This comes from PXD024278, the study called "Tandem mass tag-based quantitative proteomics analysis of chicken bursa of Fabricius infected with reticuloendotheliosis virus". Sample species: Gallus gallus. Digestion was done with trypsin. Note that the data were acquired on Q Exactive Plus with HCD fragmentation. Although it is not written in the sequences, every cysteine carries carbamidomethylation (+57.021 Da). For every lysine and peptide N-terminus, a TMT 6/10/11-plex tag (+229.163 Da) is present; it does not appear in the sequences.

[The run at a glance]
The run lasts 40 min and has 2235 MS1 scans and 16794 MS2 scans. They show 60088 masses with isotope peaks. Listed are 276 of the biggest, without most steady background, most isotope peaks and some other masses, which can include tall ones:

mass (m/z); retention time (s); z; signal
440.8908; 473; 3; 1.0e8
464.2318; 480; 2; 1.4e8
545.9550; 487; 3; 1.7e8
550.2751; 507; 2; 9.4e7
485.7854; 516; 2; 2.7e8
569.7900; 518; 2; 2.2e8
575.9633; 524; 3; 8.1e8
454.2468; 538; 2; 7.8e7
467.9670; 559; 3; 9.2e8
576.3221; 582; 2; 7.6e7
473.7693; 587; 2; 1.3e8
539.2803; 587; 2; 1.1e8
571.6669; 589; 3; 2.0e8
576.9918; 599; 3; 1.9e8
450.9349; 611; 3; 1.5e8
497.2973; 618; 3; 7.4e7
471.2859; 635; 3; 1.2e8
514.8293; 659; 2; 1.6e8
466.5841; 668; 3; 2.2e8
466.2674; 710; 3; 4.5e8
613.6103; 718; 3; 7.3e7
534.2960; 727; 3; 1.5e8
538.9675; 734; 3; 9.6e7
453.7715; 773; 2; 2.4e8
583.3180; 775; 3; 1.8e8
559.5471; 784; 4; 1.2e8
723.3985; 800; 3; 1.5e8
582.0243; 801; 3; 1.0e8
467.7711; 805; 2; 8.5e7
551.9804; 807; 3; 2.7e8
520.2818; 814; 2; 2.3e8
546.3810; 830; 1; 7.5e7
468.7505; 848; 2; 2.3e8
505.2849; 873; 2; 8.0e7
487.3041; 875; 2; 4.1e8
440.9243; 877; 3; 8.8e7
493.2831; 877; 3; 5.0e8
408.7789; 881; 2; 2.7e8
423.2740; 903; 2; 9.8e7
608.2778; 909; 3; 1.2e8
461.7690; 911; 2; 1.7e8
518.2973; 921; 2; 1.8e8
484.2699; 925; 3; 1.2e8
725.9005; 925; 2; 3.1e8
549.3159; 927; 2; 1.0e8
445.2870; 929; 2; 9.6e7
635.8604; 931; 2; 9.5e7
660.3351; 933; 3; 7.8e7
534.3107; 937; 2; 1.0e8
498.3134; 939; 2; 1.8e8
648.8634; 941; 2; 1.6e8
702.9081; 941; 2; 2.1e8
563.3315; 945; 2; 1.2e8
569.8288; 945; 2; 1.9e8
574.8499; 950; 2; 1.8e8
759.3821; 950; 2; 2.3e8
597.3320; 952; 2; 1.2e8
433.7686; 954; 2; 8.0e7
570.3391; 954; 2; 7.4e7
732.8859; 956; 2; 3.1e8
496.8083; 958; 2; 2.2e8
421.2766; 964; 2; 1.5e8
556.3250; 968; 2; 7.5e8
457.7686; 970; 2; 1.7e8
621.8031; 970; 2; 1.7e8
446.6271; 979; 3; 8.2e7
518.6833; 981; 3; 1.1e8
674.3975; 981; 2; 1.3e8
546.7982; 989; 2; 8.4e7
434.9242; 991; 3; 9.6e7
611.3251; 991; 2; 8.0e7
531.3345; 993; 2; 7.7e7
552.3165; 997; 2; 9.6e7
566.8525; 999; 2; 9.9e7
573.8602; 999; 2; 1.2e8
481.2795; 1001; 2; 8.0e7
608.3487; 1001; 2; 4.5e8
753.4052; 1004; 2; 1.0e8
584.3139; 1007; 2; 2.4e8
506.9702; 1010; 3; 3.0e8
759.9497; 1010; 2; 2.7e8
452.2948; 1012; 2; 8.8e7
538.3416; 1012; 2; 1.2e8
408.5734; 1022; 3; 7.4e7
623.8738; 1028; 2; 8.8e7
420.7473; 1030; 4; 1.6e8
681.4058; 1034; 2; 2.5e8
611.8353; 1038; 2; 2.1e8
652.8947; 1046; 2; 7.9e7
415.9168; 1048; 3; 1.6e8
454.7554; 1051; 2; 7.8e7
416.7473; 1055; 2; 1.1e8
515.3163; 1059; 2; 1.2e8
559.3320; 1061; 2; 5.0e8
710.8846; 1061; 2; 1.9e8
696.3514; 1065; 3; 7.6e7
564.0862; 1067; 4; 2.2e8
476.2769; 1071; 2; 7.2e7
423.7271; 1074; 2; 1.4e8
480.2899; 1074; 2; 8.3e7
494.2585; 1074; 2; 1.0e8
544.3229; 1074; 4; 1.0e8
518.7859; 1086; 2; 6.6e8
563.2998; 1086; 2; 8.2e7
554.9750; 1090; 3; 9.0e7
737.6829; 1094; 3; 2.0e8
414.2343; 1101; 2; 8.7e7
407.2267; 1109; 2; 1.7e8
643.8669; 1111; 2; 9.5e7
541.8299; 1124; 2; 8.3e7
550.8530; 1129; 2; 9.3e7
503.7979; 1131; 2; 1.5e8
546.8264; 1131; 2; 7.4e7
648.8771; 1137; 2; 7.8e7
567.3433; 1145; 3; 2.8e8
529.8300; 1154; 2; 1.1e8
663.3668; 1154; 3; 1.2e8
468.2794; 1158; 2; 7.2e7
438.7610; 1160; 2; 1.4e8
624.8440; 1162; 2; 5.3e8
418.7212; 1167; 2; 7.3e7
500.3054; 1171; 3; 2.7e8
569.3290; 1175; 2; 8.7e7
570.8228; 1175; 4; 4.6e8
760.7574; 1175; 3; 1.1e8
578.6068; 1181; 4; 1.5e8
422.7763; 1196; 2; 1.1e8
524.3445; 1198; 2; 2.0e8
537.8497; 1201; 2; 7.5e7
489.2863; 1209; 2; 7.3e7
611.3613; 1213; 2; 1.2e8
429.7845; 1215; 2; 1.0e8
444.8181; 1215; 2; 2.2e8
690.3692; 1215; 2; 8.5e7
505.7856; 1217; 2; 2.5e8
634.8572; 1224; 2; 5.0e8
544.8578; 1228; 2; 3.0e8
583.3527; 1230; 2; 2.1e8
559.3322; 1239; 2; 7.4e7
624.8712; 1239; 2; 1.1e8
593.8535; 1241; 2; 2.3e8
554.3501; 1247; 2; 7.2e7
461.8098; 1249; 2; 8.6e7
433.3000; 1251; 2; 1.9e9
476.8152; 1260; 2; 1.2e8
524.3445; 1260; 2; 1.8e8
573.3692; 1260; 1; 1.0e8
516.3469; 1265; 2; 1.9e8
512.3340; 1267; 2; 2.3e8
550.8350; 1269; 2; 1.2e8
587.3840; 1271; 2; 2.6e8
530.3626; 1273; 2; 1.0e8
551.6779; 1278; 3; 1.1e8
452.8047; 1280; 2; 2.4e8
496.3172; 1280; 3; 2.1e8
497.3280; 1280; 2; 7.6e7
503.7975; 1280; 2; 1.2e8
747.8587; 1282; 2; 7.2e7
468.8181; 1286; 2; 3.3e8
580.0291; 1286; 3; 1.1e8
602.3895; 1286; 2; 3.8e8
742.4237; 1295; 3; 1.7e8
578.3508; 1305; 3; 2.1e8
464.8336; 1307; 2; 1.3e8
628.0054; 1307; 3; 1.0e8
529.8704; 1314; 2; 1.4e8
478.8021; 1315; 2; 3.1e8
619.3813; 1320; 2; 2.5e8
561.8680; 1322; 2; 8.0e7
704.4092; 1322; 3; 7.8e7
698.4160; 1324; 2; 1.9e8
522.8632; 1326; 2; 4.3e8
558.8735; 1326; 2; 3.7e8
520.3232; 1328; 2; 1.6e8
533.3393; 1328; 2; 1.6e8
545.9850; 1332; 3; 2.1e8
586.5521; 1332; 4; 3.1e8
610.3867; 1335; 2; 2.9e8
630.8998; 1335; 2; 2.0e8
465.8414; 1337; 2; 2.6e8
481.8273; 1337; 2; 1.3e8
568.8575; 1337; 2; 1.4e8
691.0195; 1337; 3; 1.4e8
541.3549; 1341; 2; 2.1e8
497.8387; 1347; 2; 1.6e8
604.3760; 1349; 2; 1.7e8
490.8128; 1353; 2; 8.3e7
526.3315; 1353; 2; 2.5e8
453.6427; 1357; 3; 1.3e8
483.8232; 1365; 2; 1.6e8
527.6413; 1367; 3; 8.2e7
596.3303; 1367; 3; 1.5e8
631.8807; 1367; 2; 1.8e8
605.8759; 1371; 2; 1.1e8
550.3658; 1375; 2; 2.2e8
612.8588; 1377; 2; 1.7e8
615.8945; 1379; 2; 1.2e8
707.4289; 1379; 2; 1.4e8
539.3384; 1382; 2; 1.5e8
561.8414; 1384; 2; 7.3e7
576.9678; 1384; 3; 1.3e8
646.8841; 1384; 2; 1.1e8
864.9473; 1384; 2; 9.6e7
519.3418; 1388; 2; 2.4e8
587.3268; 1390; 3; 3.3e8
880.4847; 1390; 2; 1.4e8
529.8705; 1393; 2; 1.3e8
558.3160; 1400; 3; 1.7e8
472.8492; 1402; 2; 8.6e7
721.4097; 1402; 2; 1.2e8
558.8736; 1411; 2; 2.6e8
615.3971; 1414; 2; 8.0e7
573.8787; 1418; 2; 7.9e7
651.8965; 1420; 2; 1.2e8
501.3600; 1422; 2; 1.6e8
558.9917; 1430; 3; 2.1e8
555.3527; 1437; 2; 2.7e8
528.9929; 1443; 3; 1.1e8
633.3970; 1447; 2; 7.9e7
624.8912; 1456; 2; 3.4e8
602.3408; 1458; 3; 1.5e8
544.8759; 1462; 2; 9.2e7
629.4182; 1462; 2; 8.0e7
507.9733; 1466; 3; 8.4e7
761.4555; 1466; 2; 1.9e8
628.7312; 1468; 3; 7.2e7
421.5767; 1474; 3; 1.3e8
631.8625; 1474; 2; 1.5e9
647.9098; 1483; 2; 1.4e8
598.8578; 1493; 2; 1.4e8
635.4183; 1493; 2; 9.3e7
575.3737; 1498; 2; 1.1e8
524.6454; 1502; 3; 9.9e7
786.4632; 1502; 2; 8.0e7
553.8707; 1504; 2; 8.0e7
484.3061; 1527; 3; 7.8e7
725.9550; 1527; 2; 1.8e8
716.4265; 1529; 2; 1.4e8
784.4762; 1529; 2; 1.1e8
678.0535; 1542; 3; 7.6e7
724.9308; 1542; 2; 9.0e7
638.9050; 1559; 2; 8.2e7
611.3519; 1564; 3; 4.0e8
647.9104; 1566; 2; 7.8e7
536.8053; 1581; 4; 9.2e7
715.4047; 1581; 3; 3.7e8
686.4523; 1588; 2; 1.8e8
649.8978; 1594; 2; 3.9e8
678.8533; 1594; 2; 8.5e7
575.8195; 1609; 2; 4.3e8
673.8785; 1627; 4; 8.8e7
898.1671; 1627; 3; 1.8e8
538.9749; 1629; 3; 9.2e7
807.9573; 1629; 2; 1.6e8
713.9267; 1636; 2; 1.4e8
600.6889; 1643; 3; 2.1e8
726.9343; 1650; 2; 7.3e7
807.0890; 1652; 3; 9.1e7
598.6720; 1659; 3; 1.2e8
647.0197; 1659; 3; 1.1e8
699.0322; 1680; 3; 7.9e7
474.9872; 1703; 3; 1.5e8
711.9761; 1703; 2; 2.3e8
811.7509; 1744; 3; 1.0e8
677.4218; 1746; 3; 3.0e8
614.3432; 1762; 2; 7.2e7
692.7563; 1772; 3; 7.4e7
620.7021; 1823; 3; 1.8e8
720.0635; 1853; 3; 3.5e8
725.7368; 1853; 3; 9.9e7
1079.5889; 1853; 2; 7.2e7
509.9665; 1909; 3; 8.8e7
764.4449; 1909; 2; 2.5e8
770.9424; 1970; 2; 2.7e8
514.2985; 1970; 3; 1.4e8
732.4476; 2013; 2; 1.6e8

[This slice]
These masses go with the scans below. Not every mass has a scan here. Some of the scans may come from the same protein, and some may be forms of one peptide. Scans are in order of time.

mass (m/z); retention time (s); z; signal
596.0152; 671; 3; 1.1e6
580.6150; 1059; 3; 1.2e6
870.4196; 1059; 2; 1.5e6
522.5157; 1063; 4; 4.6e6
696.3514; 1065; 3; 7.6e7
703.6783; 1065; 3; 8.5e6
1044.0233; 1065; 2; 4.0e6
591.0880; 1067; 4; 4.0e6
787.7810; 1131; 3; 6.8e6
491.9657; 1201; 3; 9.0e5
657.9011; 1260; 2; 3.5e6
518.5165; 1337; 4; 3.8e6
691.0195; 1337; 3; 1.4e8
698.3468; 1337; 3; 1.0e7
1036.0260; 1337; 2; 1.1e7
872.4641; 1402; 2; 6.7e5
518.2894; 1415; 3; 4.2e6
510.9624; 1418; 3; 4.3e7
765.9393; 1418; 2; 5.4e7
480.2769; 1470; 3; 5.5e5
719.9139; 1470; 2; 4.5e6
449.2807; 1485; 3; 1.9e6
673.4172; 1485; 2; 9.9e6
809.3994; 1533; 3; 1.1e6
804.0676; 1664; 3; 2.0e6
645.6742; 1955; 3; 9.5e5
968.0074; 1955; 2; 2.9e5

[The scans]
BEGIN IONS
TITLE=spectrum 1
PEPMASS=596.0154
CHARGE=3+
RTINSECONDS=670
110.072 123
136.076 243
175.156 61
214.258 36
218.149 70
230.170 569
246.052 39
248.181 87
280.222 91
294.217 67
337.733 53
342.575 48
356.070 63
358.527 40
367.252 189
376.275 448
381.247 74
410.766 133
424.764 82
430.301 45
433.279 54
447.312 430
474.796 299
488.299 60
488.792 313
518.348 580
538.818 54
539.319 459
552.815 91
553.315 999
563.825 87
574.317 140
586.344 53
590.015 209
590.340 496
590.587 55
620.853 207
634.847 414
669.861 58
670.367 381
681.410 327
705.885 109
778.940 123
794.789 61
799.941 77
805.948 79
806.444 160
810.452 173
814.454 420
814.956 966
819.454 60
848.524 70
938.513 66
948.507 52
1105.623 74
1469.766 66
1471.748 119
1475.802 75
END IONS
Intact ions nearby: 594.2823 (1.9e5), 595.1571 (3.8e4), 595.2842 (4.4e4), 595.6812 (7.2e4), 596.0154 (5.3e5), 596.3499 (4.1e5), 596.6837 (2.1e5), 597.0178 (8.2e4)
Peak assignments: 136.076 = imm(Y); 230.170 = cleaved tag; 294.217 = b1 2+; 337.733 = b2 2+; 376.275 = y1; 381.247 = b3 2+; 424.764 = b4 2+; 447.312 = y2; 488.792 = b5 2+; 518.348 = y3; 553.315 = b6 2+; 590.015 = precursor-H2O 3+; 590.340 = precursor-NH3 3+; 634.847 = b7 2+; 670.367 = b8 2+; 681.410 = y4; 705.885 = b9 2+; 810.452 = y5; 848.524 = b4; 938.513 = y6; 1105.623 = b6
Candidates:
* KSSSQEYAAK 0.99
Protein: a variant or close relative of Calcium/calmodulin-dependent protein kinase type II delta chain (CAMK2D, Q5ZKI0)

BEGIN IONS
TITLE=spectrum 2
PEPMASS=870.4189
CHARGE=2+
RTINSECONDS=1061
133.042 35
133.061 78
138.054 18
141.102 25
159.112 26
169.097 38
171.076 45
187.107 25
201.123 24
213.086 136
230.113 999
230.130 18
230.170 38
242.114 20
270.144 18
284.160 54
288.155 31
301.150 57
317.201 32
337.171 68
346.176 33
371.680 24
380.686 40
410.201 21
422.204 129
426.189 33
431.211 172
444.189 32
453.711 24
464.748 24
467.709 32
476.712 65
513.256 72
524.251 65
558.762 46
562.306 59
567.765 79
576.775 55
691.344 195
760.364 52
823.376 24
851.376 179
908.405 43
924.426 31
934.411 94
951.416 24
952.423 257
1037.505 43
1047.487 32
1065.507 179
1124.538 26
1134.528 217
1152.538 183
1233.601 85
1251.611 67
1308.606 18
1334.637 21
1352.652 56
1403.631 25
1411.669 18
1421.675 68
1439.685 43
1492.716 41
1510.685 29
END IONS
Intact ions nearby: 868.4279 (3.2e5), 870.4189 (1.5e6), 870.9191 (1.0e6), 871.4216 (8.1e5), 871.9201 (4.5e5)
Peak assignments: 133.042 = imm(C(cam)); 133.061 = y1; 141.102 = int. AP-CO; 159.112 = int. SV-CO; 169.097 = int. AP; 187.107 = int. SV; 201.123 = int. LS; 213.086 = y2-NH3; 230.113 = y2; 230.170 = cleaved tag; 270.144 = int. SVT-H2O; 288.155 = int. SVT; 301.150 = y3; 317.201 = b1; 562.306 = b4; 691.344 = b5; 823.376 = a6; 851.376 = b6; 924.426 = a7; 934.411 = b7-H2O; 952.423 = b7; 1047.487 = b8-H2O; 1065.507 = b8; 1124.538 = a9; 1134.528 = b9-H2O; 1152.538 = b9; 1233.601 = b10-H2O; 1251.611 = b10; 1334.637 = b11-H2O; 1352.652 = b11; 1421.675 = b12-H2O; 1439.685 = b12; 1492.716 = b13-H2O
Candidates:
* SSGTECTLSVTSAPN 0.99
Protein: Protein-glutamine gamma-glutamyltransferase 4 (RCJMB04_12c19, Q5ZK99)

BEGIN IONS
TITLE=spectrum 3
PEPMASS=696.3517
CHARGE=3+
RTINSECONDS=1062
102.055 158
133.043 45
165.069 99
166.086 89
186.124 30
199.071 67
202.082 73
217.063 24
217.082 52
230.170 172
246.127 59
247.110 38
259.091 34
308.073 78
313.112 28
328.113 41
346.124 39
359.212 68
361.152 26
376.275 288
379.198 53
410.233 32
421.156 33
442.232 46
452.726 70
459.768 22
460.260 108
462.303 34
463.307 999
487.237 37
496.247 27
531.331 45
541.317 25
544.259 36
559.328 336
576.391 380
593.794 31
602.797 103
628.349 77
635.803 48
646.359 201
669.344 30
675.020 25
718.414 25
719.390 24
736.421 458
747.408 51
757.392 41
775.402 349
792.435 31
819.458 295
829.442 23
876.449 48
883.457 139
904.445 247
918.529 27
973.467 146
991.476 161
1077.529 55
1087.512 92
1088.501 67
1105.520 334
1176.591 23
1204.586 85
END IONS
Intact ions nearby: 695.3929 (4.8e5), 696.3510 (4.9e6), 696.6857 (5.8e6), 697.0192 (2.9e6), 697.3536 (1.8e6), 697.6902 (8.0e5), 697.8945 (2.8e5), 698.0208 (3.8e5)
Peak assignments: 102.055 = imm(E); 133.043 = imm(C(cam)); 199.071 = int. SE-H2O; 202.082 = int. SN; 217.082 = int. SE; 230.170 = cleaved tag; 247.110 = int. VM(ox); 259.091 = int. EE; 308.073 = int. M(ox)C; 328.113 = int. SEE-H2O; 346.124 = int. SEE; 359.212 = b1; 361.152 = int. NVM(ox); 376.275 = y1; 410.233 = y5-CH4SO 2+; 421.156 = int. M(ox)CL; 442.232 = y5 2+; 460.260 = b2; 463.307 = y2; 531.331 = a3; 541.317 = b3-H2O; 559.328 = b3; 576.391 = y3; 628.349 = b4-H2O; 646.359 = b4; 675.020 = precursor-CH4SO 3+; 718.414 = y4-H2O; 719.390 = y4-NH3; 736.421 = y4; 747.408 = a5; 757.392 = b5-H2O; 775.402 = b5; 819.458 = y5-CH4SO; 876.449 = a6; 883.457 = y5; 904.445 = b6; 918.529 = y6-CH4SO; 973.467 = b7-H2O; 991.476 = b7; 1077.529 = a8; 1087.512 = b8-H2O; 1088.501 = b8-NH3; 1105.520 = b8; 1176.591 = a9; 1204.586 = b9
Candidates:
* ETVSEESNVM(ox)CLSK 0.99
Protein: Elongation factor 2 (EEF2, Q90705)

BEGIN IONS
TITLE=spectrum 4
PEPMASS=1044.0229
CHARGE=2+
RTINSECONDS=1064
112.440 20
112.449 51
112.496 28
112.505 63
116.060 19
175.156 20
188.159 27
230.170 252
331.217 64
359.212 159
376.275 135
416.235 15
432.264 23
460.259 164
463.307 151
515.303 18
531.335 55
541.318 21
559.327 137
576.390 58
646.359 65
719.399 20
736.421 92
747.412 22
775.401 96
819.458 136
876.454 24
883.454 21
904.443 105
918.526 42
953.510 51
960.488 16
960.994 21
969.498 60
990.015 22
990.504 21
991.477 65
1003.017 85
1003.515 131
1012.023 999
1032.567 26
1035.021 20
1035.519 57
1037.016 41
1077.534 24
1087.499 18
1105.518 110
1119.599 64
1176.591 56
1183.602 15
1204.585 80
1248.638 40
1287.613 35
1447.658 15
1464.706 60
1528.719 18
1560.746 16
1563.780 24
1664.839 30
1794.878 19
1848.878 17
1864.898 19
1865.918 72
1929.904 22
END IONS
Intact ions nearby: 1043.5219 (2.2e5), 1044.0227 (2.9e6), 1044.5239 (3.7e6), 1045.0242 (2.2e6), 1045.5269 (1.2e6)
Same neutral mass as scan 3, in a different charge state and at about the same time. The peaks in common include scan 3's b7, b8, b9, y1, y2, y3, y4 and y5.
Peak assignments: 230.170 = cleaved tag; 331.217 = a1; 359.212 = b1; 376.275 = y1; 432.264 = a2; 460.259 = b2; 463.307 = y2; 531.335 = a3; 541.318 = b3-H2O; 559.327 = b3; 576.390 = y3; 646.359 = b4; 719.399 = y4-NH3; 736.421 = y4; 747.412 = a5; 775.401 = b5; 819.458 = y5-CH4SO; 876.454 = a6; 883.454 = y5; 904.443 = b6; 918.526 = y6-CH4SO; 991.477 = b7; 1012.023 = precursor-CH4SO 2+; 1032.567 = y7-CH4SO; 1035.021 = precursor-H2O 2+; 1087.499 = b8-H2O; 1105.518 = b8; 1119.599 = y8-CH4SO; 1176.591 = a9; 1183.602 = y8; 1204.585 = b9; 1248.638 = y9-CH4SO; 1447.658 = b11-CH4SO; 1528.719 = y11; 1560.746 = b12-CH4SO; 1563.780 = y12-CH4SO; 1664.839 = y13-CH4SO
Candidates:
* ETVSEESNVM(ox)CLSK 0.99
Protein: Elongation factor 2 (EEF2, Q90705)

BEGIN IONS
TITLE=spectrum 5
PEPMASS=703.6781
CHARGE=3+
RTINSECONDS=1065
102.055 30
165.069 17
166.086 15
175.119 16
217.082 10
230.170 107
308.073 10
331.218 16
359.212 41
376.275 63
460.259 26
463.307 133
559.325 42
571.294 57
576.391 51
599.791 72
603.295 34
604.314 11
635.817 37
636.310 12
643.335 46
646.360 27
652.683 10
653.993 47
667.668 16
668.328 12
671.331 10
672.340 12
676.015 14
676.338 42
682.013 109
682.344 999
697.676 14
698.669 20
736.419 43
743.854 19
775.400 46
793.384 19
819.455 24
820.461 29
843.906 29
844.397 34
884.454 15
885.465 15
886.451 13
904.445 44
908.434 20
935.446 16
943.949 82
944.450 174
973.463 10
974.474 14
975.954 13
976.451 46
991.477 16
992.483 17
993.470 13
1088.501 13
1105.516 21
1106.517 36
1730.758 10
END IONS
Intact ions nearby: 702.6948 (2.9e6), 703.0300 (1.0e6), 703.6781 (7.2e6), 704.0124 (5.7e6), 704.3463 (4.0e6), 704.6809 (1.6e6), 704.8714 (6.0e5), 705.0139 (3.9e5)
Peak assignments: none made
Candidates: no confident match

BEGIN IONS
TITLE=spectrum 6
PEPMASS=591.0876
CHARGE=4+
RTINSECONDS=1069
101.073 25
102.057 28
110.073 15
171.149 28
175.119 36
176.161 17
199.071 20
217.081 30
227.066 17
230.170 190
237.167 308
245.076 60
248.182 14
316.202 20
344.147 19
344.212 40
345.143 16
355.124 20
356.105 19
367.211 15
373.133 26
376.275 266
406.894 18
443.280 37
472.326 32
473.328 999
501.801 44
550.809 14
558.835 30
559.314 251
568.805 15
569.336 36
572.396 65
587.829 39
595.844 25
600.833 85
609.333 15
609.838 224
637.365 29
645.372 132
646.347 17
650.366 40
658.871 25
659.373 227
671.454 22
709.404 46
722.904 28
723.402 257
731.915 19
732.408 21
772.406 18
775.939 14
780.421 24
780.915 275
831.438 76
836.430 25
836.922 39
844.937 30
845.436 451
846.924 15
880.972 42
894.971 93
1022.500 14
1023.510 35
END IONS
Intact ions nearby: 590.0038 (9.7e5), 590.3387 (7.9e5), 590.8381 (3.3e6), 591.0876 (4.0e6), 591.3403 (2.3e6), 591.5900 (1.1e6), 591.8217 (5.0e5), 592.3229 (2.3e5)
Peak assignments: 199.071 = int. DT-H2O; 217.081 = int. DT; 227.066 = int. N(deam)E-H2O; 230.170 = cleaved tag; 237.167 = y2 2+; 245.076 = int. N(deam)E; 344.147 = int. N(deam)EV; 344.212 = b1; 355.124 = int. QN(deam)E-H2O; 373.133 = int. QN(deam)E; 376.275 = y1; 443.280 = b2; 473.328 = y2; 501.801 = b5 2+; 559.314 = b6 2+; 572.396 = y3; 600.833 = b7-H2O 2+; 609.838 = b7 2+; 650.366 = b8-H2O 2+; 659.373 = b8 2+; 723.402 = b9 2+; 772.406 = b10-NH3 2+; 780.915 = b10 2+; 836.430 = b11-H2O 2+; 836.922 = b11-NH3 2+; 845.436 = b11 2+; 894.971 = b12 2+
Candidates:
* NVSDKDTVQN(deam)EVVPK picked at isotope +1 0.85
* NVSDKDTVQ(deam)NEVVPK picked at isotope +1 0.05
Protein: Protein-glutamine gamma-glutamyltransferase 4 (RCJMB04_12c19, Q5ZK99)

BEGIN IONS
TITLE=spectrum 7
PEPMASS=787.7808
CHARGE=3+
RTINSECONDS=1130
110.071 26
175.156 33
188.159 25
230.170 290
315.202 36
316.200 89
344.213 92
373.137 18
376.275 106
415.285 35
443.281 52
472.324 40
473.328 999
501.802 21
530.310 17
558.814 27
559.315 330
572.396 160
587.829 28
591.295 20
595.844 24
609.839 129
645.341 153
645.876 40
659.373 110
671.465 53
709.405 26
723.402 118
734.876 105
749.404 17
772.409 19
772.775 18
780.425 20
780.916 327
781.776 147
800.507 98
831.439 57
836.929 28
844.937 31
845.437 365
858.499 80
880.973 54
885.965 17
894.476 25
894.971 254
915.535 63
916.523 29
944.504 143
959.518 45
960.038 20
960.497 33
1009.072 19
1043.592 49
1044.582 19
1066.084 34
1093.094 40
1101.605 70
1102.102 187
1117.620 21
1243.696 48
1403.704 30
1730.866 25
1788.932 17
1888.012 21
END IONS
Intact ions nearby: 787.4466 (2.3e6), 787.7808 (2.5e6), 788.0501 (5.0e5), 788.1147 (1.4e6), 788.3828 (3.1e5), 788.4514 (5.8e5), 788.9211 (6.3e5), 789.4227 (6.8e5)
Peak assignments: 230.170 = cleaved tag; 344.213 = b1; 373.137 = int. QN(deam)E; 376.275 = y1; 415.285 = a2; 443.281 = b2; 473.328 = y2; 501.802 = b5 2+; 530.310 = b3; 559.315 = b6 2+; 572.396 = y3; 609.839 = b7 2+; 645.341 = b4; 659.373 = b8 2+; 671.465 = y4; 723.402 = b9 2+; 772.409 = b10-NH3 2+; 780.916 = b10 2+; 781.776 = precursor-NH3 3+; 800.507 = y5; 836.929 = b11-NH3 2+; 845.437 = b11 2+; 858.499 = y11 2+; 885.965 = b12-H2O 2+; 894.971 = b12 2+; 915.535 = y6; 944.504 = b13 2+; 1009.072 = y14 2+; 1043.592 = y7; 1117.620 = b6; 1243.696 = y9; 1788.932 = b12; 1888.012 = b13
Candidates:
* NVSDKDTVQN(deam)EVVPK picked at isotope +1 0.90
Protein: Protein-glutamine gamma-glutamyltransferase 4 (RCJMB04_12c19, Q5ZK99)

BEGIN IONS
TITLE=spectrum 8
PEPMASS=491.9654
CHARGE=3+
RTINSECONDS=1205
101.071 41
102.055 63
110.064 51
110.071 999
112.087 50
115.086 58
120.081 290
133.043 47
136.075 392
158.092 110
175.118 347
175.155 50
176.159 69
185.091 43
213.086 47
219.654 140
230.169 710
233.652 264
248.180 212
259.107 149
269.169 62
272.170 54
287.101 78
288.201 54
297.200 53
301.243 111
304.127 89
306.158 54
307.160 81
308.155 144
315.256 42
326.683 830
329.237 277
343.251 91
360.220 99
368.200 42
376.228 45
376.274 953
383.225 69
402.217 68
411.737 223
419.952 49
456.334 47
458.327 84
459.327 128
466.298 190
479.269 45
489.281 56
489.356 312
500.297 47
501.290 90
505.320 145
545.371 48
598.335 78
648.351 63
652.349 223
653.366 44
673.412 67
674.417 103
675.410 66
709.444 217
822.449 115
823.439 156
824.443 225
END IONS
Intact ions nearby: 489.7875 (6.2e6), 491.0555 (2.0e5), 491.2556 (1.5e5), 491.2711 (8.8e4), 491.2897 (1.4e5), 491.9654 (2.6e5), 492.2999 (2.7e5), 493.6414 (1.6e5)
Peak assignments: 110.071 = imm(H); 136.075 = imm(Y); 230.169 = cleaved tag; 233.652 = b2 2+; 269.169 = b3 2+; 301.243 = a1; 326.683 = b4 2+; 329.237 = b1; 376.274 = y1; 383.225 = b5 2+; 411.737 = b6 2+; 466.298 = b2; 489.356 = y2; 709.444 = y4
Candidates:
* VHAN(deam)LGYIK 0.99
Protein: Protein-glutamine gamma-glutamyltransferase 4 (RCJMB04_12c19, Q5ZK99)

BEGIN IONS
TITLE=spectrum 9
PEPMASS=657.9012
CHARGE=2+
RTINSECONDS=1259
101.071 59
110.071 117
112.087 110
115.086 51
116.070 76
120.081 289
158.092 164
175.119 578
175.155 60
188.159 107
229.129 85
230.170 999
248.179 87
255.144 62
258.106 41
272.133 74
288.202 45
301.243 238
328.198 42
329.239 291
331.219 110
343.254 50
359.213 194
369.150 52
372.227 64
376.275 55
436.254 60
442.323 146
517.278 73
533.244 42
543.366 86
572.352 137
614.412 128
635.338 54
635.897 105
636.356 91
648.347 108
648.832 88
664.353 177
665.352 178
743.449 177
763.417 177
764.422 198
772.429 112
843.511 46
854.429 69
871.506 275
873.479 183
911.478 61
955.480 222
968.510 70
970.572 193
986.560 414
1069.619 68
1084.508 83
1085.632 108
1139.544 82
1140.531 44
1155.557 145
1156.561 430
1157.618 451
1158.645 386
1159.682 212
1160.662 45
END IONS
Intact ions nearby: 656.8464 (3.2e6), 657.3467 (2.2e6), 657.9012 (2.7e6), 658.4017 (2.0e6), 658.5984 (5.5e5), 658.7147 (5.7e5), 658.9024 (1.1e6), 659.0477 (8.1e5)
Peak assignments: 101.071 = imm(Q); 112.087 = imm(R-NH3); 158.092 = y1-NH3; 175.119 = y1; 229.129 = y2-NH3; 230.170 = cleaved tag; 301.243 = a1; 328.198 = y3-NH3; 329.239 = b1; 442.323 = b2; 543.366 = b3; 572.352 = y5; 614.412 = b4; 743.449 = b5; 772.429 = y7; 843.511 = a6; 871.506 = b6; 873.479 = y8; 970.572 = b7; 986.560 = y9
Candidates:
* VLTAEQVVAR 0.99
Protein: Prefoldin subunit 2 (LOC776719, A0A8V1AAC8)

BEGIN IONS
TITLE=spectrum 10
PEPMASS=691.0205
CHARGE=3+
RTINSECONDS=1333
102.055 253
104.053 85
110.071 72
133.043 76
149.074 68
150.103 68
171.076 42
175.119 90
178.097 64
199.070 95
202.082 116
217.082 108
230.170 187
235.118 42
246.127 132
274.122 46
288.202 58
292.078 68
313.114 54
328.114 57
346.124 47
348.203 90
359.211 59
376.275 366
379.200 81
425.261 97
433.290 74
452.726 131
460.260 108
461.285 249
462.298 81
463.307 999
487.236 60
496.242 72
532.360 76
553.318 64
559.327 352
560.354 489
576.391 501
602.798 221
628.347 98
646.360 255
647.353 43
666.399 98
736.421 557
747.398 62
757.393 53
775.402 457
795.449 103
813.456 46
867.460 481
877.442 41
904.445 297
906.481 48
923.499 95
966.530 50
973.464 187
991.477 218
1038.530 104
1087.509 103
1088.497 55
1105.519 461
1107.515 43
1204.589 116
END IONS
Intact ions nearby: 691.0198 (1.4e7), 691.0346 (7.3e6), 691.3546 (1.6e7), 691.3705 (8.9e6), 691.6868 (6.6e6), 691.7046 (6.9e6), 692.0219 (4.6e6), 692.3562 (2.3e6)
Against scan 4, this peptide measures about 15.99 Da lighter. The peaks in common include that scan's b6, b7, b8, b9, y1, y2, y3 and y4. Moved by the same mass: that scan's y5 to 867.460.
Peak assignments: 102.055 = imm(E); 104.053 = imm(M); 133.043 = imm(C(cam)); 199.070 = int. SE-H2O; 202.082 = int. SN; 217.082 = int. SE; 230.170 = cleaved tag; 246.127 = int. CL-CO; 274.122 = int. CL; 292.078 = int. MC; 328.114 = int. SEE-H2O; 346.124 = int. SEE; 359.211 = b1; 376.275 = y1; 460.260 = b2; 463.307 = y2; 559.327 = b3; 576.391 = y3; 628.347 = b4-H2O; 646.360 = b4; 736.421 = y4; 757.393 = b5-H2O; 775.402 = b5; 867.460 = y5; 904.445 = b6; 966.530 = y6; 973.464 = b7-H2O; 991.477 = b7; 1087.509 = b8-H2O; 1088.497 = b8-NH3; 1105.519 = b8; 1204.589 = b9
Candidates:
* ETVSEESNVMCLSK 0.99
Protein: Elongation factor 2 (EEF2, Q90705)

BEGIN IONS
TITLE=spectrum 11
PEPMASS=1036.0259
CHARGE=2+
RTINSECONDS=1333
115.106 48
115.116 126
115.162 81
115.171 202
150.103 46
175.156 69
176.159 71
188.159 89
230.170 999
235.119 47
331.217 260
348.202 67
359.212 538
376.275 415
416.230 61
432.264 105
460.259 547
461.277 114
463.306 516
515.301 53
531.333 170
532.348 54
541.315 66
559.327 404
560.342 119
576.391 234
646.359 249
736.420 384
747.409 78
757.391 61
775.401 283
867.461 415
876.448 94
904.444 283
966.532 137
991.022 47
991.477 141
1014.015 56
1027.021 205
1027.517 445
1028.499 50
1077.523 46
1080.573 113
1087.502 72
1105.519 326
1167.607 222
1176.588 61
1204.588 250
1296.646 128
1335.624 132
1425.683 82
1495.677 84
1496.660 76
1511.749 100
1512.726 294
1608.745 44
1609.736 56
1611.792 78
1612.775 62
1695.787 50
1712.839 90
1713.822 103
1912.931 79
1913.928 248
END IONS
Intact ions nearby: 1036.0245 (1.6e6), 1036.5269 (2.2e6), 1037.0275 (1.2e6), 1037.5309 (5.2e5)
Same neutral mass as scan 10, in a different charge state and at about the same time. The peaks in common include that scan's b8, b9, y1, y2, y3, y4, y5 and y6.
Peak assignments: 230.170 = cleaved tag; 331.217 = a1; 359.212 = b1; 376.275 = y1; 432.264 = a2; 460.259 = b2; 463.306 = y2; 531.333 = a3; 541.315 = b3-H2O; 559.327 = b3; 576.391 = y3; 646.359 = b4; 736.420 = y4; 747.409 = a5; 757.391 = b5-H2O; 775.401 = b5; 867.461 = y5; 876.448 = a6; 904.444 = b6; 966.532 = y6; 991.477 = b7; 1027.021 = precursor-H2O 2+; 1027.517 = precursor-NH3 2+; 1077.523 = a8; 1080.573 = y7; 1087.502 = b8-H2O; 1105.519 = b8; 1167.607 = y8; 1176.588 = a9; 1204.588 = b9; 1296.646 = y9; 1335.624 = b10; 1425.683 = y10; 1512.726 = y11; 1608.745 = b12; 1609.736 = b12 isotope; 1611.792 = y12; 1695.787 = b13; 1712.839 = y13
Candidates:
* ETVSEESNVMCLSK 0.99
Protein: Elongation factor 2 (EEF2, Q90705)

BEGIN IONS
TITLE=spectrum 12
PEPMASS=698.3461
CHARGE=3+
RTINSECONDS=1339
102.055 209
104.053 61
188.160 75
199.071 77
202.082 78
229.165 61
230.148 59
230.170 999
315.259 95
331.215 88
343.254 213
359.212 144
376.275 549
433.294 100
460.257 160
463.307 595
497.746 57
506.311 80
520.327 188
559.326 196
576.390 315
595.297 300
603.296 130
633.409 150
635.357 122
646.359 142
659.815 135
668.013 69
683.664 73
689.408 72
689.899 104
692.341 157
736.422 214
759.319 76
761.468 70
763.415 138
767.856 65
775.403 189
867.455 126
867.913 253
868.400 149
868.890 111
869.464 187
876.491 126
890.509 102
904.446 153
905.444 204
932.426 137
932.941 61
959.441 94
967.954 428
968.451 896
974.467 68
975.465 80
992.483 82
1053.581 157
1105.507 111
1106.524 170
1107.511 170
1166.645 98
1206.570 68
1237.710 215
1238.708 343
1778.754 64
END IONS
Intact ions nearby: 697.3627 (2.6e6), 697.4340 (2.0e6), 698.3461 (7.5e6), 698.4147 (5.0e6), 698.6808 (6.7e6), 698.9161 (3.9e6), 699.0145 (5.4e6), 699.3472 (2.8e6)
Peak assignments: none made
Candidates: unknown

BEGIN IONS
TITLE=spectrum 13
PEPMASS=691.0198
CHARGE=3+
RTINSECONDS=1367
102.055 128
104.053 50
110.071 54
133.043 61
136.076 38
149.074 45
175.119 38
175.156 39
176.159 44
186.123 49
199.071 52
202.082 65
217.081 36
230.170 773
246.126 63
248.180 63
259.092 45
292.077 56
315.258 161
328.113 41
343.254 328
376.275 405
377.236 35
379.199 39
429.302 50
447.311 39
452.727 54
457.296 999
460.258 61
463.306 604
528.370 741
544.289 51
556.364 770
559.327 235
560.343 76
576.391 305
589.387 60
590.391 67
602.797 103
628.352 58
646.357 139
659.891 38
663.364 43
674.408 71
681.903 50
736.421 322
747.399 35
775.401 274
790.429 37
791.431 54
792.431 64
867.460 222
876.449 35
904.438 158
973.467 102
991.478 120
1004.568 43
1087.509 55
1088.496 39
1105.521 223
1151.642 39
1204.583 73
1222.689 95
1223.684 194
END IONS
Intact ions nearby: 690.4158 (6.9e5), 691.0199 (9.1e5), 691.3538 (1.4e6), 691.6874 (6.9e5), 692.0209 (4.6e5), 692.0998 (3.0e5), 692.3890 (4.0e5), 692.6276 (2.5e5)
Same neutral mass as scan 11, at another charge. Shared peaks include scan 11's b7, b8, b9, y1, y2, y3, y4 and y5.
Peak assignments: 102.055 = imm(E); 104.053 = imm(M); 133.043 = imm(C(cam)); 230.170 = cleaved tag; 376.275 = y1; 460.258 = b2; 463.306 = y2; 559.327 = b3; 576.391 = y3; 628.352 = b4-H2O; 646.357 = b4; 736.421 = y4; 775.401 = b5; 867.460 = y5; 876.449 = a6; 904.438 = b6; 973.467 = b7-H2O; 991.478 = b7; 1087.509 = b8-H2O; 1088.496 = b8-NH3; 1105.521 = b8; 1204.583 = b9
Candidates:
* ETVSEESNVMCLSK 0.99
Protein: Elongation factor 2 (EEF2, Q90705)

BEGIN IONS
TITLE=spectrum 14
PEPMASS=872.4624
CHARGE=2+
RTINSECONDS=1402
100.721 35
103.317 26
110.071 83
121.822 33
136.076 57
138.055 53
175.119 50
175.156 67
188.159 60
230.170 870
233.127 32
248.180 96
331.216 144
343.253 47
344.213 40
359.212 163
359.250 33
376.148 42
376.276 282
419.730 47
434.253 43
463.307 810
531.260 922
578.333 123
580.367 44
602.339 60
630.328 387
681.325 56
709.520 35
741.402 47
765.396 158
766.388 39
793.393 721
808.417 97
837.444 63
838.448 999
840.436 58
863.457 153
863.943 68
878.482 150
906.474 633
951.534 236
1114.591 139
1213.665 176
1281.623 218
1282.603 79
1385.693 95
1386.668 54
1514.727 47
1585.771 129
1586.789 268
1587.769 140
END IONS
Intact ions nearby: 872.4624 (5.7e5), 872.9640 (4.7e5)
Peak assignments: 136.076 = imm(Y); 230.170 = cleaved tag; 331.216 = a1; 359.212 = b1; 359.250 = y1-NH3; 376.148 = int. PYD; 376.276 = y1; 419.730 = y5 2+; 463.307 = y2; 531.260 = b3; 578.333 = y3; 630.328 = b4; 741.402 = y4; 765.396 = a5; 793.393 = b5; 838.448 = y5; 863.457 = precursor-H2O 2+; 863.943 = precursor-NH3 2+; 878.482 = a6; 906.474 = b6; 951.534 = y6; 1114.591 = y7; 1213.665 = y8; 1281.623 = b9
Candidates:
* EGDVYLPYDSK 0.99
Protein: Protein-glutamine gamma-glutamyltransferase 4 (RCJMB04_12c19, Q5ZK99)

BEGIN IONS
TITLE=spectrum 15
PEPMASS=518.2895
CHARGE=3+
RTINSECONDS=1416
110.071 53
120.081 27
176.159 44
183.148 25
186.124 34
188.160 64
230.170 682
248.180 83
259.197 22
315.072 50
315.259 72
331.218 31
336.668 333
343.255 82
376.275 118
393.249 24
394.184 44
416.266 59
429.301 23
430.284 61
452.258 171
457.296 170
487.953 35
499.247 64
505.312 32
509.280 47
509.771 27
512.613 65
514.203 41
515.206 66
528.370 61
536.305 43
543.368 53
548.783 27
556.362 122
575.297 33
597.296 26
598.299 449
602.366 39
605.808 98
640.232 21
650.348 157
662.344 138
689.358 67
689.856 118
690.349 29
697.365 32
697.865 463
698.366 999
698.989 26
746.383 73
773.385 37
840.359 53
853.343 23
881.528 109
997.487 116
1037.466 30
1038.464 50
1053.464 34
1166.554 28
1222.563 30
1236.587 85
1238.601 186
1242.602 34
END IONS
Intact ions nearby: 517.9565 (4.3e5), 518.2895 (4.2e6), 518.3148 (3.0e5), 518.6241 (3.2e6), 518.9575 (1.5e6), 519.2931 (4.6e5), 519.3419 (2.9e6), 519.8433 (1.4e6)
Peak assignments: 230.170 = cleaved tag; 315.259 = a1; 343.255 = b1; 376.275 = y1; 394.184 = y4 2+; 429.301 = a2; 457.296 = b2; 499.247 = y6 2+; 512.613 = precursor-NH3 3+; 528.370 = a3; 536.305 = y2; 548.783 = y7 2+; 556.362 = b3; 597.296 = y8-NH3 2+; 605.808 = y8 2+; 650.348 = y3; 997.487 = y6
Candidates:
* LNVPLDNCK + a sodium ion in place of a proton (+21.982 Da) (site open) 0.90
Protein: Protein-glutamine gamma-glutamyltransferase 4 (RCJMB04_12c19, Q5ZK99)

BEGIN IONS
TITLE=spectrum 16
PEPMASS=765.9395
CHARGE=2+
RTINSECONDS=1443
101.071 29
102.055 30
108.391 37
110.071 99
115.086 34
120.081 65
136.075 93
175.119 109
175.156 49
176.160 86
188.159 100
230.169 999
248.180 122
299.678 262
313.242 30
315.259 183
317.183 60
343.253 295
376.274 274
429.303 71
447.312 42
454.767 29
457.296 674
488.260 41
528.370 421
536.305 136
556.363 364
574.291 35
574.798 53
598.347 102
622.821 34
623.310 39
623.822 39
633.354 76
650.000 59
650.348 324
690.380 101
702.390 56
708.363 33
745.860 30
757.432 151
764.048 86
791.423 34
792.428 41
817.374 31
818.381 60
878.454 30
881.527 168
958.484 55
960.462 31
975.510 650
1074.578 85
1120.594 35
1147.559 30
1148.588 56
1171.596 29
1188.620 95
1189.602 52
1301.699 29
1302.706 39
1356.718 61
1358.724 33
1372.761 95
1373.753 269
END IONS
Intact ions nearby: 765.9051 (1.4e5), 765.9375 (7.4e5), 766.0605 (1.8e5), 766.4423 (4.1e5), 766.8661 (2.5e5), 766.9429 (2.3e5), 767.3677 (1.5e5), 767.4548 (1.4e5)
Relative to scan 15, the neutral mass is about 21.98 Da lighter. Shared peaks include that scan's b1, b2, b3, y1, y2 and y3. Shifted by that mass, divided by the ion's charge: scan 15's y6 to 975.510, y6 2+ to 488.260.
Peak assignments: 230.169 = cleaved tag; 315.259 = a1; 343.253 = b1; 376.274 = y1; 429.303 = a2; 457.296 = b2; 488.260 = y6 2+; 528.370 = a3; 536.305 = y2; 556.363 = b3; 650.348 = y3; 878.454 = y5; 881.527 = b6; 958.484 = y6-NH3; 975.510 = y6; 1074.578 = y7; 1171.596 = y8-NH3; 1188.620 = y8
Candidates:
* LNVPLDNCK 0.99
Protein: Protein-glutamine gamma-glutamyltransferase 4 (RCJMB04_12c19, Q5ZK99)

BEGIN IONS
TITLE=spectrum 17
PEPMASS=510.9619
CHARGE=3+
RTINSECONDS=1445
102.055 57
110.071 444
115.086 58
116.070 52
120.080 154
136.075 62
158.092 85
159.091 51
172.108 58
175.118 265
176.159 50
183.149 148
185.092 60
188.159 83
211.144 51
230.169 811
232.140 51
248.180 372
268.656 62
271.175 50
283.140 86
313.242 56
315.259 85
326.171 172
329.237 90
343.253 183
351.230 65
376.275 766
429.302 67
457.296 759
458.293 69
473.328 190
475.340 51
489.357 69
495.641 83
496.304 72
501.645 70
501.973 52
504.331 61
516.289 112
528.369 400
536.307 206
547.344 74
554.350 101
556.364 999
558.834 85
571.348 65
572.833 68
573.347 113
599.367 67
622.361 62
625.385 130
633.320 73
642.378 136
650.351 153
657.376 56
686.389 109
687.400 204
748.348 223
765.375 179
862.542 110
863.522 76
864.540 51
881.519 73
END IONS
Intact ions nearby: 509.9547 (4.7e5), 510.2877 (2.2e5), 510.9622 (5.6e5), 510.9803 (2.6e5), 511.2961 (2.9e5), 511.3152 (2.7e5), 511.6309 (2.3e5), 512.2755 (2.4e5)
Same neutral mass as scan 16, in a different charge state and at about the same time. Shared peaks include that scan's b1, b2, b3, b6, y1, y2 and y3.
Peak assignments: 183.149 = int. PL-CO; 211.144 = int. PL; 230.169 = cleaved tag; 268.656 = y2 2+; 315.259 = a1; 326.171 = int. PLD; 343.253 = b1; 376.275 = y1; 429.302 = a2; 457.296 = b2; 528.369 = a3; 536.307 = y2; 556.364 = b3; 633.320 = y3-NH3; 650.351 = y3; 748.348 = y4-NH3; 765.375 = y4; 863.522 = b6-H2O; 881.519 = b6
Candidates:
* LNVPLDNCK 0.99
Protein: Protein-glutamine gamma-glutamyltransferase 4 (RCJMB04_12c19, Q5ZK99)

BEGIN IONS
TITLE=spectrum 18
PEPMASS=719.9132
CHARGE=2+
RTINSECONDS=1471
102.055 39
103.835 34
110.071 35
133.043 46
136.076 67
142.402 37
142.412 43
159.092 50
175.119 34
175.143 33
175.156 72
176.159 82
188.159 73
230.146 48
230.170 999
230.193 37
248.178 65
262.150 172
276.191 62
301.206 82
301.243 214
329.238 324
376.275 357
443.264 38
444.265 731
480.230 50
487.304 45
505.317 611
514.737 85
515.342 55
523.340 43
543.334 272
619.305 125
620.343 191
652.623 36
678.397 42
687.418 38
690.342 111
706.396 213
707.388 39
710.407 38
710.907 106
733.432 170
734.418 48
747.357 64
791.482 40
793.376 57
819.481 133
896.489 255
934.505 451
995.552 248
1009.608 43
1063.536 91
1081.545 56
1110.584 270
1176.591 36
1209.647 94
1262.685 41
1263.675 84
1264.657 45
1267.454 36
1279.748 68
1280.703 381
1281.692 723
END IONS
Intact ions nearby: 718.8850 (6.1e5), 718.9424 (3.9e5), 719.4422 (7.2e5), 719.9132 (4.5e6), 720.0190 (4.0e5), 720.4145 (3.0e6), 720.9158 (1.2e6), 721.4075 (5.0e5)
Peak assignments: 102.055 = imm(E); 136.076 = imm(Y); 230.170 = cleaved tag; 301.243 = a1; 329.238 = b1; 376.275 = y1; 444.265 = b2; 487.304 = y2-H2O; 505.317 = y2; 515.342 = a3; 543.334 = b3; 620.343 = y3; 678.397 = a4; 706.396 = b4; 710.907 = precursor-H2O 2+; 733.432 = y4; 791.482 = a5; 819.481 = b5; 896.489 = y5; 934.505 = b6; 995.552 = y6; 1110.584 = y7
Candidates:
* VDVYLN(deam)EK 0.99
Protein: Protein-glutamine gamma-glutamyltransferase 4 (RCJMB04_12c19, Q5ZK99)

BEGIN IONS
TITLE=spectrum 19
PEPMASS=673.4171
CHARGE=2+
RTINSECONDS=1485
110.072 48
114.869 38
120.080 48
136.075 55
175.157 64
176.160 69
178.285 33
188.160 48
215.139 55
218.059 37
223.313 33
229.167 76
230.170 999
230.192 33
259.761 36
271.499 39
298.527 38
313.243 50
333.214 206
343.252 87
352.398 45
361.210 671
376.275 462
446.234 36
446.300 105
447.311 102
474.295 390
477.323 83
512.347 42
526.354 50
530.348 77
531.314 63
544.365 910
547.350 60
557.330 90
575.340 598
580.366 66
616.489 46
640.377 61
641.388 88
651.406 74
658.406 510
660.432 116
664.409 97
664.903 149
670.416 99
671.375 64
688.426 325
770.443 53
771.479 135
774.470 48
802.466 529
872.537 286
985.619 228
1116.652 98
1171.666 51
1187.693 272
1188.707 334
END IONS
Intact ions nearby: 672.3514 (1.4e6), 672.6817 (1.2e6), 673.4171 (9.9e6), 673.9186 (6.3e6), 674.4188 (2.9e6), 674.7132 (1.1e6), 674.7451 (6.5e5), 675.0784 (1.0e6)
Peak assignments: 215.139 = int. LT; 230.170 = cleaved tag; 333.214 = a1; 361.210 = b1; 376.275 = y1; 446.300 = a2; 447.311 = y2; 474.295 = b2; 526.354 = y3-H2O; 544.365 = y3; 547.350 = a3; 557.330 = b3-H2O; 575.340 = b3; 658.406 = y4; 660.432 = a4; 664.409 = precursor-H2O 2+; 664.903 = precursor-NH3 2+; 670.416 = b4-H2O; 688.426 = b4; 774.470 = a5; 802.466 = b5; 872.537 = y6; 985.619 = y7
Candidates:
* MLTINPAK 0.99
Protein: Calcium/calmodulin-dependent protein kinase type II delta chain (CAMK2D, Q5ZKI0)

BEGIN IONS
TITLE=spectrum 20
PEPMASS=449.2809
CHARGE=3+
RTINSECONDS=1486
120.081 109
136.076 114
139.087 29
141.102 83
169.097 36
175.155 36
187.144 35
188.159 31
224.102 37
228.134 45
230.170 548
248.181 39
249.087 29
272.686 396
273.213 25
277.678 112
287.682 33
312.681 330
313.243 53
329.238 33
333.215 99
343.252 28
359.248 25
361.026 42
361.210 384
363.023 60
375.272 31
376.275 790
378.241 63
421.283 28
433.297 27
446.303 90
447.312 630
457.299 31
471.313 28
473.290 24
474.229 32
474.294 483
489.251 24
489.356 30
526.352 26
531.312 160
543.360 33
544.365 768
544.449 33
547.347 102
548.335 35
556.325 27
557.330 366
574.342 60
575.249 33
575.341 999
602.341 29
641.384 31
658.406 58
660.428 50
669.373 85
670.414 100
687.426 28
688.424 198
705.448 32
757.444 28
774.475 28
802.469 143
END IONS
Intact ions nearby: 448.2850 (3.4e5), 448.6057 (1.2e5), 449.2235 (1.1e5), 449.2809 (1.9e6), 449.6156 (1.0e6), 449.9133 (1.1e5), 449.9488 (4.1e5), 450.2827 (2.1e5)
The same neutral mass as scan 19, in a different charge state and at about the same time. The peaks in common include that scan's b2, b3, b4, b5, y1, y2, y3 and y4.
Peak assignments: 141.102 = int. PA-CO; 169.097 = int. PA; 228.134 = int. IN; 230.170 = cleaved tag; 272.686 = y3 2+; 333.215 = a1; 359.248 = y1-NH3; 361.210 = b1; 376.275 = y1; 446.303 = a2; 447.312 = y2; 474.294 = b2; 526.352 = y3-H2O; 544.365 = y3; 547.347 = a3; 557.330 = b3-H2O; 575.341 = b3; 641.384 = y4-NH3; 658.406 = y4; 660.428 = a4; 670.414 = b4-H2O; 688.424 = b4; 774.475 = a5; 802.469 = b5
Candidates:
* MLTINPAK 0.99
Protein: Calcium/calmodulin-dependent protein kinase type II delta chain (CAMK2D, Q5ZKI0)

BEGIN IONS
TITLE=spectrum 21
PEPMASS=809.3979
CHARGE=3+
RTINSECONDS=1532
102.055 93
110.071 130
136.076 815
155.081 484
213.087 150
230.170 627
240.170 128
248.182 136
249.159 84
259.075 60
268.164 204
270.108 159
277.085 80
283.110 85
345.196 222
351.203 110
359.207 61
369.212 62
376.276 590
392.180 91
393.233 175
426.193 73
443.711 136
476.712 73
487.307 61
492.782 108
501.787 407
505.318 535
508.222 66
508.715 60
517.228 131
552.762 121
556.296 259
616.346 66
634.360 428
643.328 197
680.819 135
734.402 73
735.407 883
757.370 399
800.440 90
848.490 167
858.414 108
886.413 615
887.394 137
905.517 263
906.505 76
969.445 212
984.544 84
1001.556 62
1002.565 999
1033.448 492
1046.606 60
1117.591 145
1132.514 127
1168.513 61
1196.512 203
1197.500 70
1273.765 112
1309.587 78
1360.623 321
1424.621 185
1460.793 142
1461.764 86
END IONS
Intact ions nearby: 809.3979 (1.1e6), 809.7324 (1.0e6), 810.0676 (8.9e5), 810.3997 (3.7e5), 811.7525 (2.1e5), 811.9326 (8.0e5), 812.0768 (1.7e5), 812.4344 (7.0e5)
Peak assignments: 102.055 = imm(E); 136.076 = imm(Y); 155.081 = int. PG; 213.087 = int. DP; 230.170 = cleaved tag; 259.075 = int. EM(ox)-H2O; 268.164 = int. PGL; 270.108 = int. DPG; 277.085 = int. EM(ox); 369.212 = int. PGLT; 376.276 = y1; 392.180 = int. YLD; 393.233 = b1; 487.307 = y2-H2O; 492.782 = y7-H2O 2+; 501.787 = y7 2+; 505.318 = y2; 556.296 = b2; 616.346 = y3-H2O; 634.360 = y3; 643.328 = b3; 735.407 = y4; 757.370 = b4; 848.490 = y5; 858.414 = a5; 886.413 = b5; 905.517 = y6; 969.445 = b6-CH4SO; 1002.565 = y7; 1033.448 = b6; 1117.591 = y8; 1132.514 = b7-CH4SO; 1168.513 = a7; 1196.512 = b7; 1309.587 = b8; 1360.623 = b9-CH4SO; 1424.621 = b9
Candidates:
* YYSNEM(ox)YLDPGLTEEK 0.99
Protein: GTPase IMAP family member 5 (A0A1D5PDA8)

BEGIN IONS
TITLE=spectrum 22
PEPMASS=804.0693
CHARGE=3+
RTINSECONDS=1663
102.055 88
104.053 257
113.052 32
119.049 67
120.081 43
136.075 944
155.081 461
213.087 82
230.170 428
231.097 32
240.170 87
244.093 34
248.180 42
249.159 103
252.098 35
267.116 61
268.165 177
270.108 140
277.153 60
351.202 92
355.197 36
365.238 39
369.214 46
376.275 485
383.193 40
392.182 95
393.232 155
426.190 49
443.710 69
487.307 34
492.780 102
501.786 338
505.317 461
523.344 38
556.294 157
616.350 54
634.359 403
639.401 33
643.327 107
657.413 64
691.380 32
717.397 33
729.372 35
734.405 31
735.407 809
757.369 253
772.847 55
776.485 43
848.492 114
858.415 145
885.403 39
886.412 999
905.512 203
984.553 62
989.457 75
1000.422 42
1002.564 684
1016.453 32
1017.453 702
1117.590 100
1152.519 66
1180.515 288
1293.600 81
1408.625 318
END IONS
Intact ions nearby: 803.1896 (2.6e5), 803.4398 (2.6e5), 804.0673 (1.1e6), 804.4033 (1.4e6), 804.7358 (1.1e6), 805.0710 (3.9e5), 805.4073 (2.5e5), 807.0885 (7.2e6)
Against scan 21, this peptide measures about 15.99 Da lighter. Recurring here: scan 21's y2, y3, y4, y5, y6, y7, y7 2+ and y8. Shifted by that mass: scan 21's b6 to 1017.453, b7 to 1180.515, b8 to 1293.600, b9 to 1408.625.
Peak assignments: 102.055 = imm(E); 104.053 = imm(M); 136.075 = imm(Y); 155.081 = int. PG; 213.087 = int. DP; 230.170 = cleaved tag; 231.097 = int. TE; 244.093 = int. NE; 249.159 = int. YL-CO; 268.165 = int. PGL; 270.108 = int. DPG; 277.153 = int. YL; 365.238 = a1; 369.214 = int. PGLT; 376.275 = y1; 383.193 = int. LDPG; 392.182 = int. YLD; 393.232 = b1; 487.307 = y2-H2O; 492.780 = y7-H2O 2+; 501.786 = y7 2+; 505.317 = y2; 556.294 = b2; 616.350 = y3-H2O; 634.359 = y3; 643.327 = b3; 717.397 = y4-H2O; 729.372 = a4; 735.407 = y4; 757.369 = b4; 848.492 = y5; 858.415 = a5; 886.412 = b5; 905.512 = y6; 984.553 = y7-H2O; 989.457 = a6; 1000.422 = b6-NH3; 1002.564 = y7; 1017.453 = b6; 1117.590 = y8; 1152.519 = a7; 1180.515 = b7; 1293.600 = b8; 1408.625 = b9
Candidates:
* YYSNEMYLDPGLTEEK 0.99
Protein: GTPase IMAP family member 5 (A0A1D5PDA8)

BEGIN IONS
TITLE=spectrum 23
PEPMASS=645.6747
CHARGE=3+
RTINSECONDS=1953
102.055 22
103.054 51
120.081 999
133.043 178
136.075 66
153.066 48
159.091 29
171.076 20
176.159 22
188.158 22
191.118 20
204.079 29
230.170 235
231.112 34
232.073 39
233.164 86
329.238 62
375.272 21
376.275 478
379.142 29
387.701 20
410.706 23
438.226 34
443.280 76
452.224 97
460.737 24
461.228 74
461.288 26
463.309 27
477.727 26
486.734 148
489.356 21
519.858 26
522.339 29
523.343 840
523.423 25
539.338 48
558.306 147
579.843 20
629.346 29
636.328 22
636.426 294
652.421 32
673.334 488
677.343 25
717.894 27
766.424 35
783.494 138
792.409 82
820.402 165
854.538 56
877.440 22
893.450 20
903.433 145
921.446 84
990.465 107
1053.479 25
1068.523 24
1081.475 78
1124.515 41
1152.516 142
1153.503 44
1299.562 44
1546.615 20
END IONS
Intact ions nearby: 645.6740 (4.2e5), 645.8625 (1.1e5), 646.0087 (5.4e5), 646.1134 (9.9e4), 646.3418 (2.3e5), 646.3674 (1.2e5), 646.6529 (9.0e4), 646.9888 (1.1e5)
Peak assignments: 120.081 = imm(F); 133.043 = imm(C(cam)); 204.079 = int. CA-CO; 230.170 = cleaved tag; 232.073 = int. CA; 329.238 = b1; 376.275 = y1; 379.142 = int. CAF; 443.280 = b2; 523.343 = y2; 558.306 = b3; 636.426 = y3; 673.334 = b4; 783.494 = y4; 792.409 = a5; 820.402 = b5; 854.538 = y5; 893.450 = a6; 903.433 = b6-H2O; 921.446 = b6; 1053.479 = a7; 1081.475 = b7; 1124.515 = a8; 1152.516 = b8
Candidates:
* VNN(deam)DFTCAFIFK 0.98
Protein: Protein-glutamine gamma-glutamyltransferase 4 (RCJMB04_12c19, Q5ZK99)

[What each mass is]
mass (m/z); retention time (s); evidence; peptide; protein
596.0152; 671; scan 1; KSSSQEYAAK; a variant or close relative of CAMK2D
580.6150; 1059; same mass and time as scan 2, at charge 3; SSGTECTLSVTSAPN; Protein-glutamine gamma-glutamyltransferase 4 (Q5ZK99)
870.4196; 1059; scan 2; SSGTECTLSVTSAPN; Protein-glutamine gamma-glutamyltransferase 4 (Q5ZK99)
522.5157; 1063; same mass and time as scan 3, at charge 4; ETVSEESNVM(ox)CLSK; EEF2
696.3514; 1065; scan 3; ETVSEESNVM(ox)CLSK; EEF2
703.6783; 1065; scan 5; no label; -
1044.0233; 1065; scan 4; ETVSEESNVM(ox)CLSK; EEF2
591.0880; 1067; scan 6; NVSDKDTVQN(deam)EVVPK picked at isotope +1; Protein-glutamine gamma-glutamyltransferase 4 (Q5ZK99)
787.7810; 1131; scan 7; NVSDKDTVQN(deam)EVVPK picked at isotope +1; Protein-glutamine gamma-glutamyltransferase 4 (Q5ZK99)
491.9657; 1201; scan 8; VHAN(deam)LGYIK; Protein-glutamine gamma-glutamyltransferase 4 (Q5ZK99)
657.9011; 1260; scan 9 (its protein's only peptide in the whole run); VLTAEQVVAR; Prefoldin subunit 2 (A0A8V1AAC8) (rests on one peptide)
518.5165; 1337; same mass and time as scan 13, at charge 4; ETVSEESNVMCLSK; EEF2
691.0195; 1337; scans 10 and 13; ETVSEESNVMCLSK; EEF2
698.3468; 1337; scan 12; no label; -
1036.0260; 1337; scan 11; ETVSEESNVMCLSK; EEF2
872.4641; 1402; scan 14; EGDVYLPYDSK; Protein-glutamine gamma-glutamyltransferase 4 (Q5ZK99)
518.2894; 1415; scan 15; LNVPLDNCK plus a sodium ion in place of a proton (+21.982 Da), site not determined; Protein-glutamine gamma-glutamyltransferase 4 (Q5ZK99)
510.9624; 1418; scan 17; LNVPLDNCK; Protein-glutamine gamma-glutamyltransferase 4 (Q5ZK99)
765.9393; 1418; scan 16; LNVPLDNCK; Protein-glutamine gamma-glutamyltransferase 4 (Q5ZK99)
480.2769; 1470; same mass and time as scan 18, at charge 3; VDVYLN(deam)EK; Protein-glutamine gamma-glutamyltransferase 4 (Q5ZK99)
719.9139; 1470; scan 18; VDVYLN(deam)EK; Protein-glutamine gamma-glutamyltransferase 4 (Q5ZK99)
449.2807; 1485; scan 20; MLTINPAK; CAMK2D
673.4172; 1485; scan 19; MLTINPAK; CAMK2D
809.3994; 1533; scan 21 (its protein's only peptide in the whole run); YYSNEM(ox)YLDPGLTEEK; GTPase IMAP family member 5 (A0A1D5PDA8) (rests on one peptide)
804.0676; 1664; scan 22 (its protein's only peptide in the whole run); YYSNEMYLDPGLTEEK; GTPase IMAP family member 5 (A0A1D5PDA8) (rests on one peptide)
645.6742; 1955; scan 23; VNN(deam)DFTCAFIFK; Protein-glutamine gamma-glutamyltransferase 4 (Q5ZK99)
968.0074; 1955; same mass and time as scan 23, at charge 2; VNN(deam)DFTCAFIFK; Protein-glutamine gamma-glutamyltransferase 4 (Q5ZK99)

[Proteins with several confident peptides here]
- Scans 1, 19 and 20: 2 peptides of Calcium/calmodulin-dependent protein kinase type II delta chain (CAMK2D, Q5ZKI0) or of its close relatives.
- Scans 2, 6, 7, 8, 14, 15, 16, 17, 18 and 23: 7 peptides of Protein-glutamine gamma-glutamyltransferase 4 (RCJMB04_12c19, Q5ZK99). These scans cover residues 95-109, 303-310, 372-382, 479-493, 543-551, 624-635 and 638-646 of its 709 residues.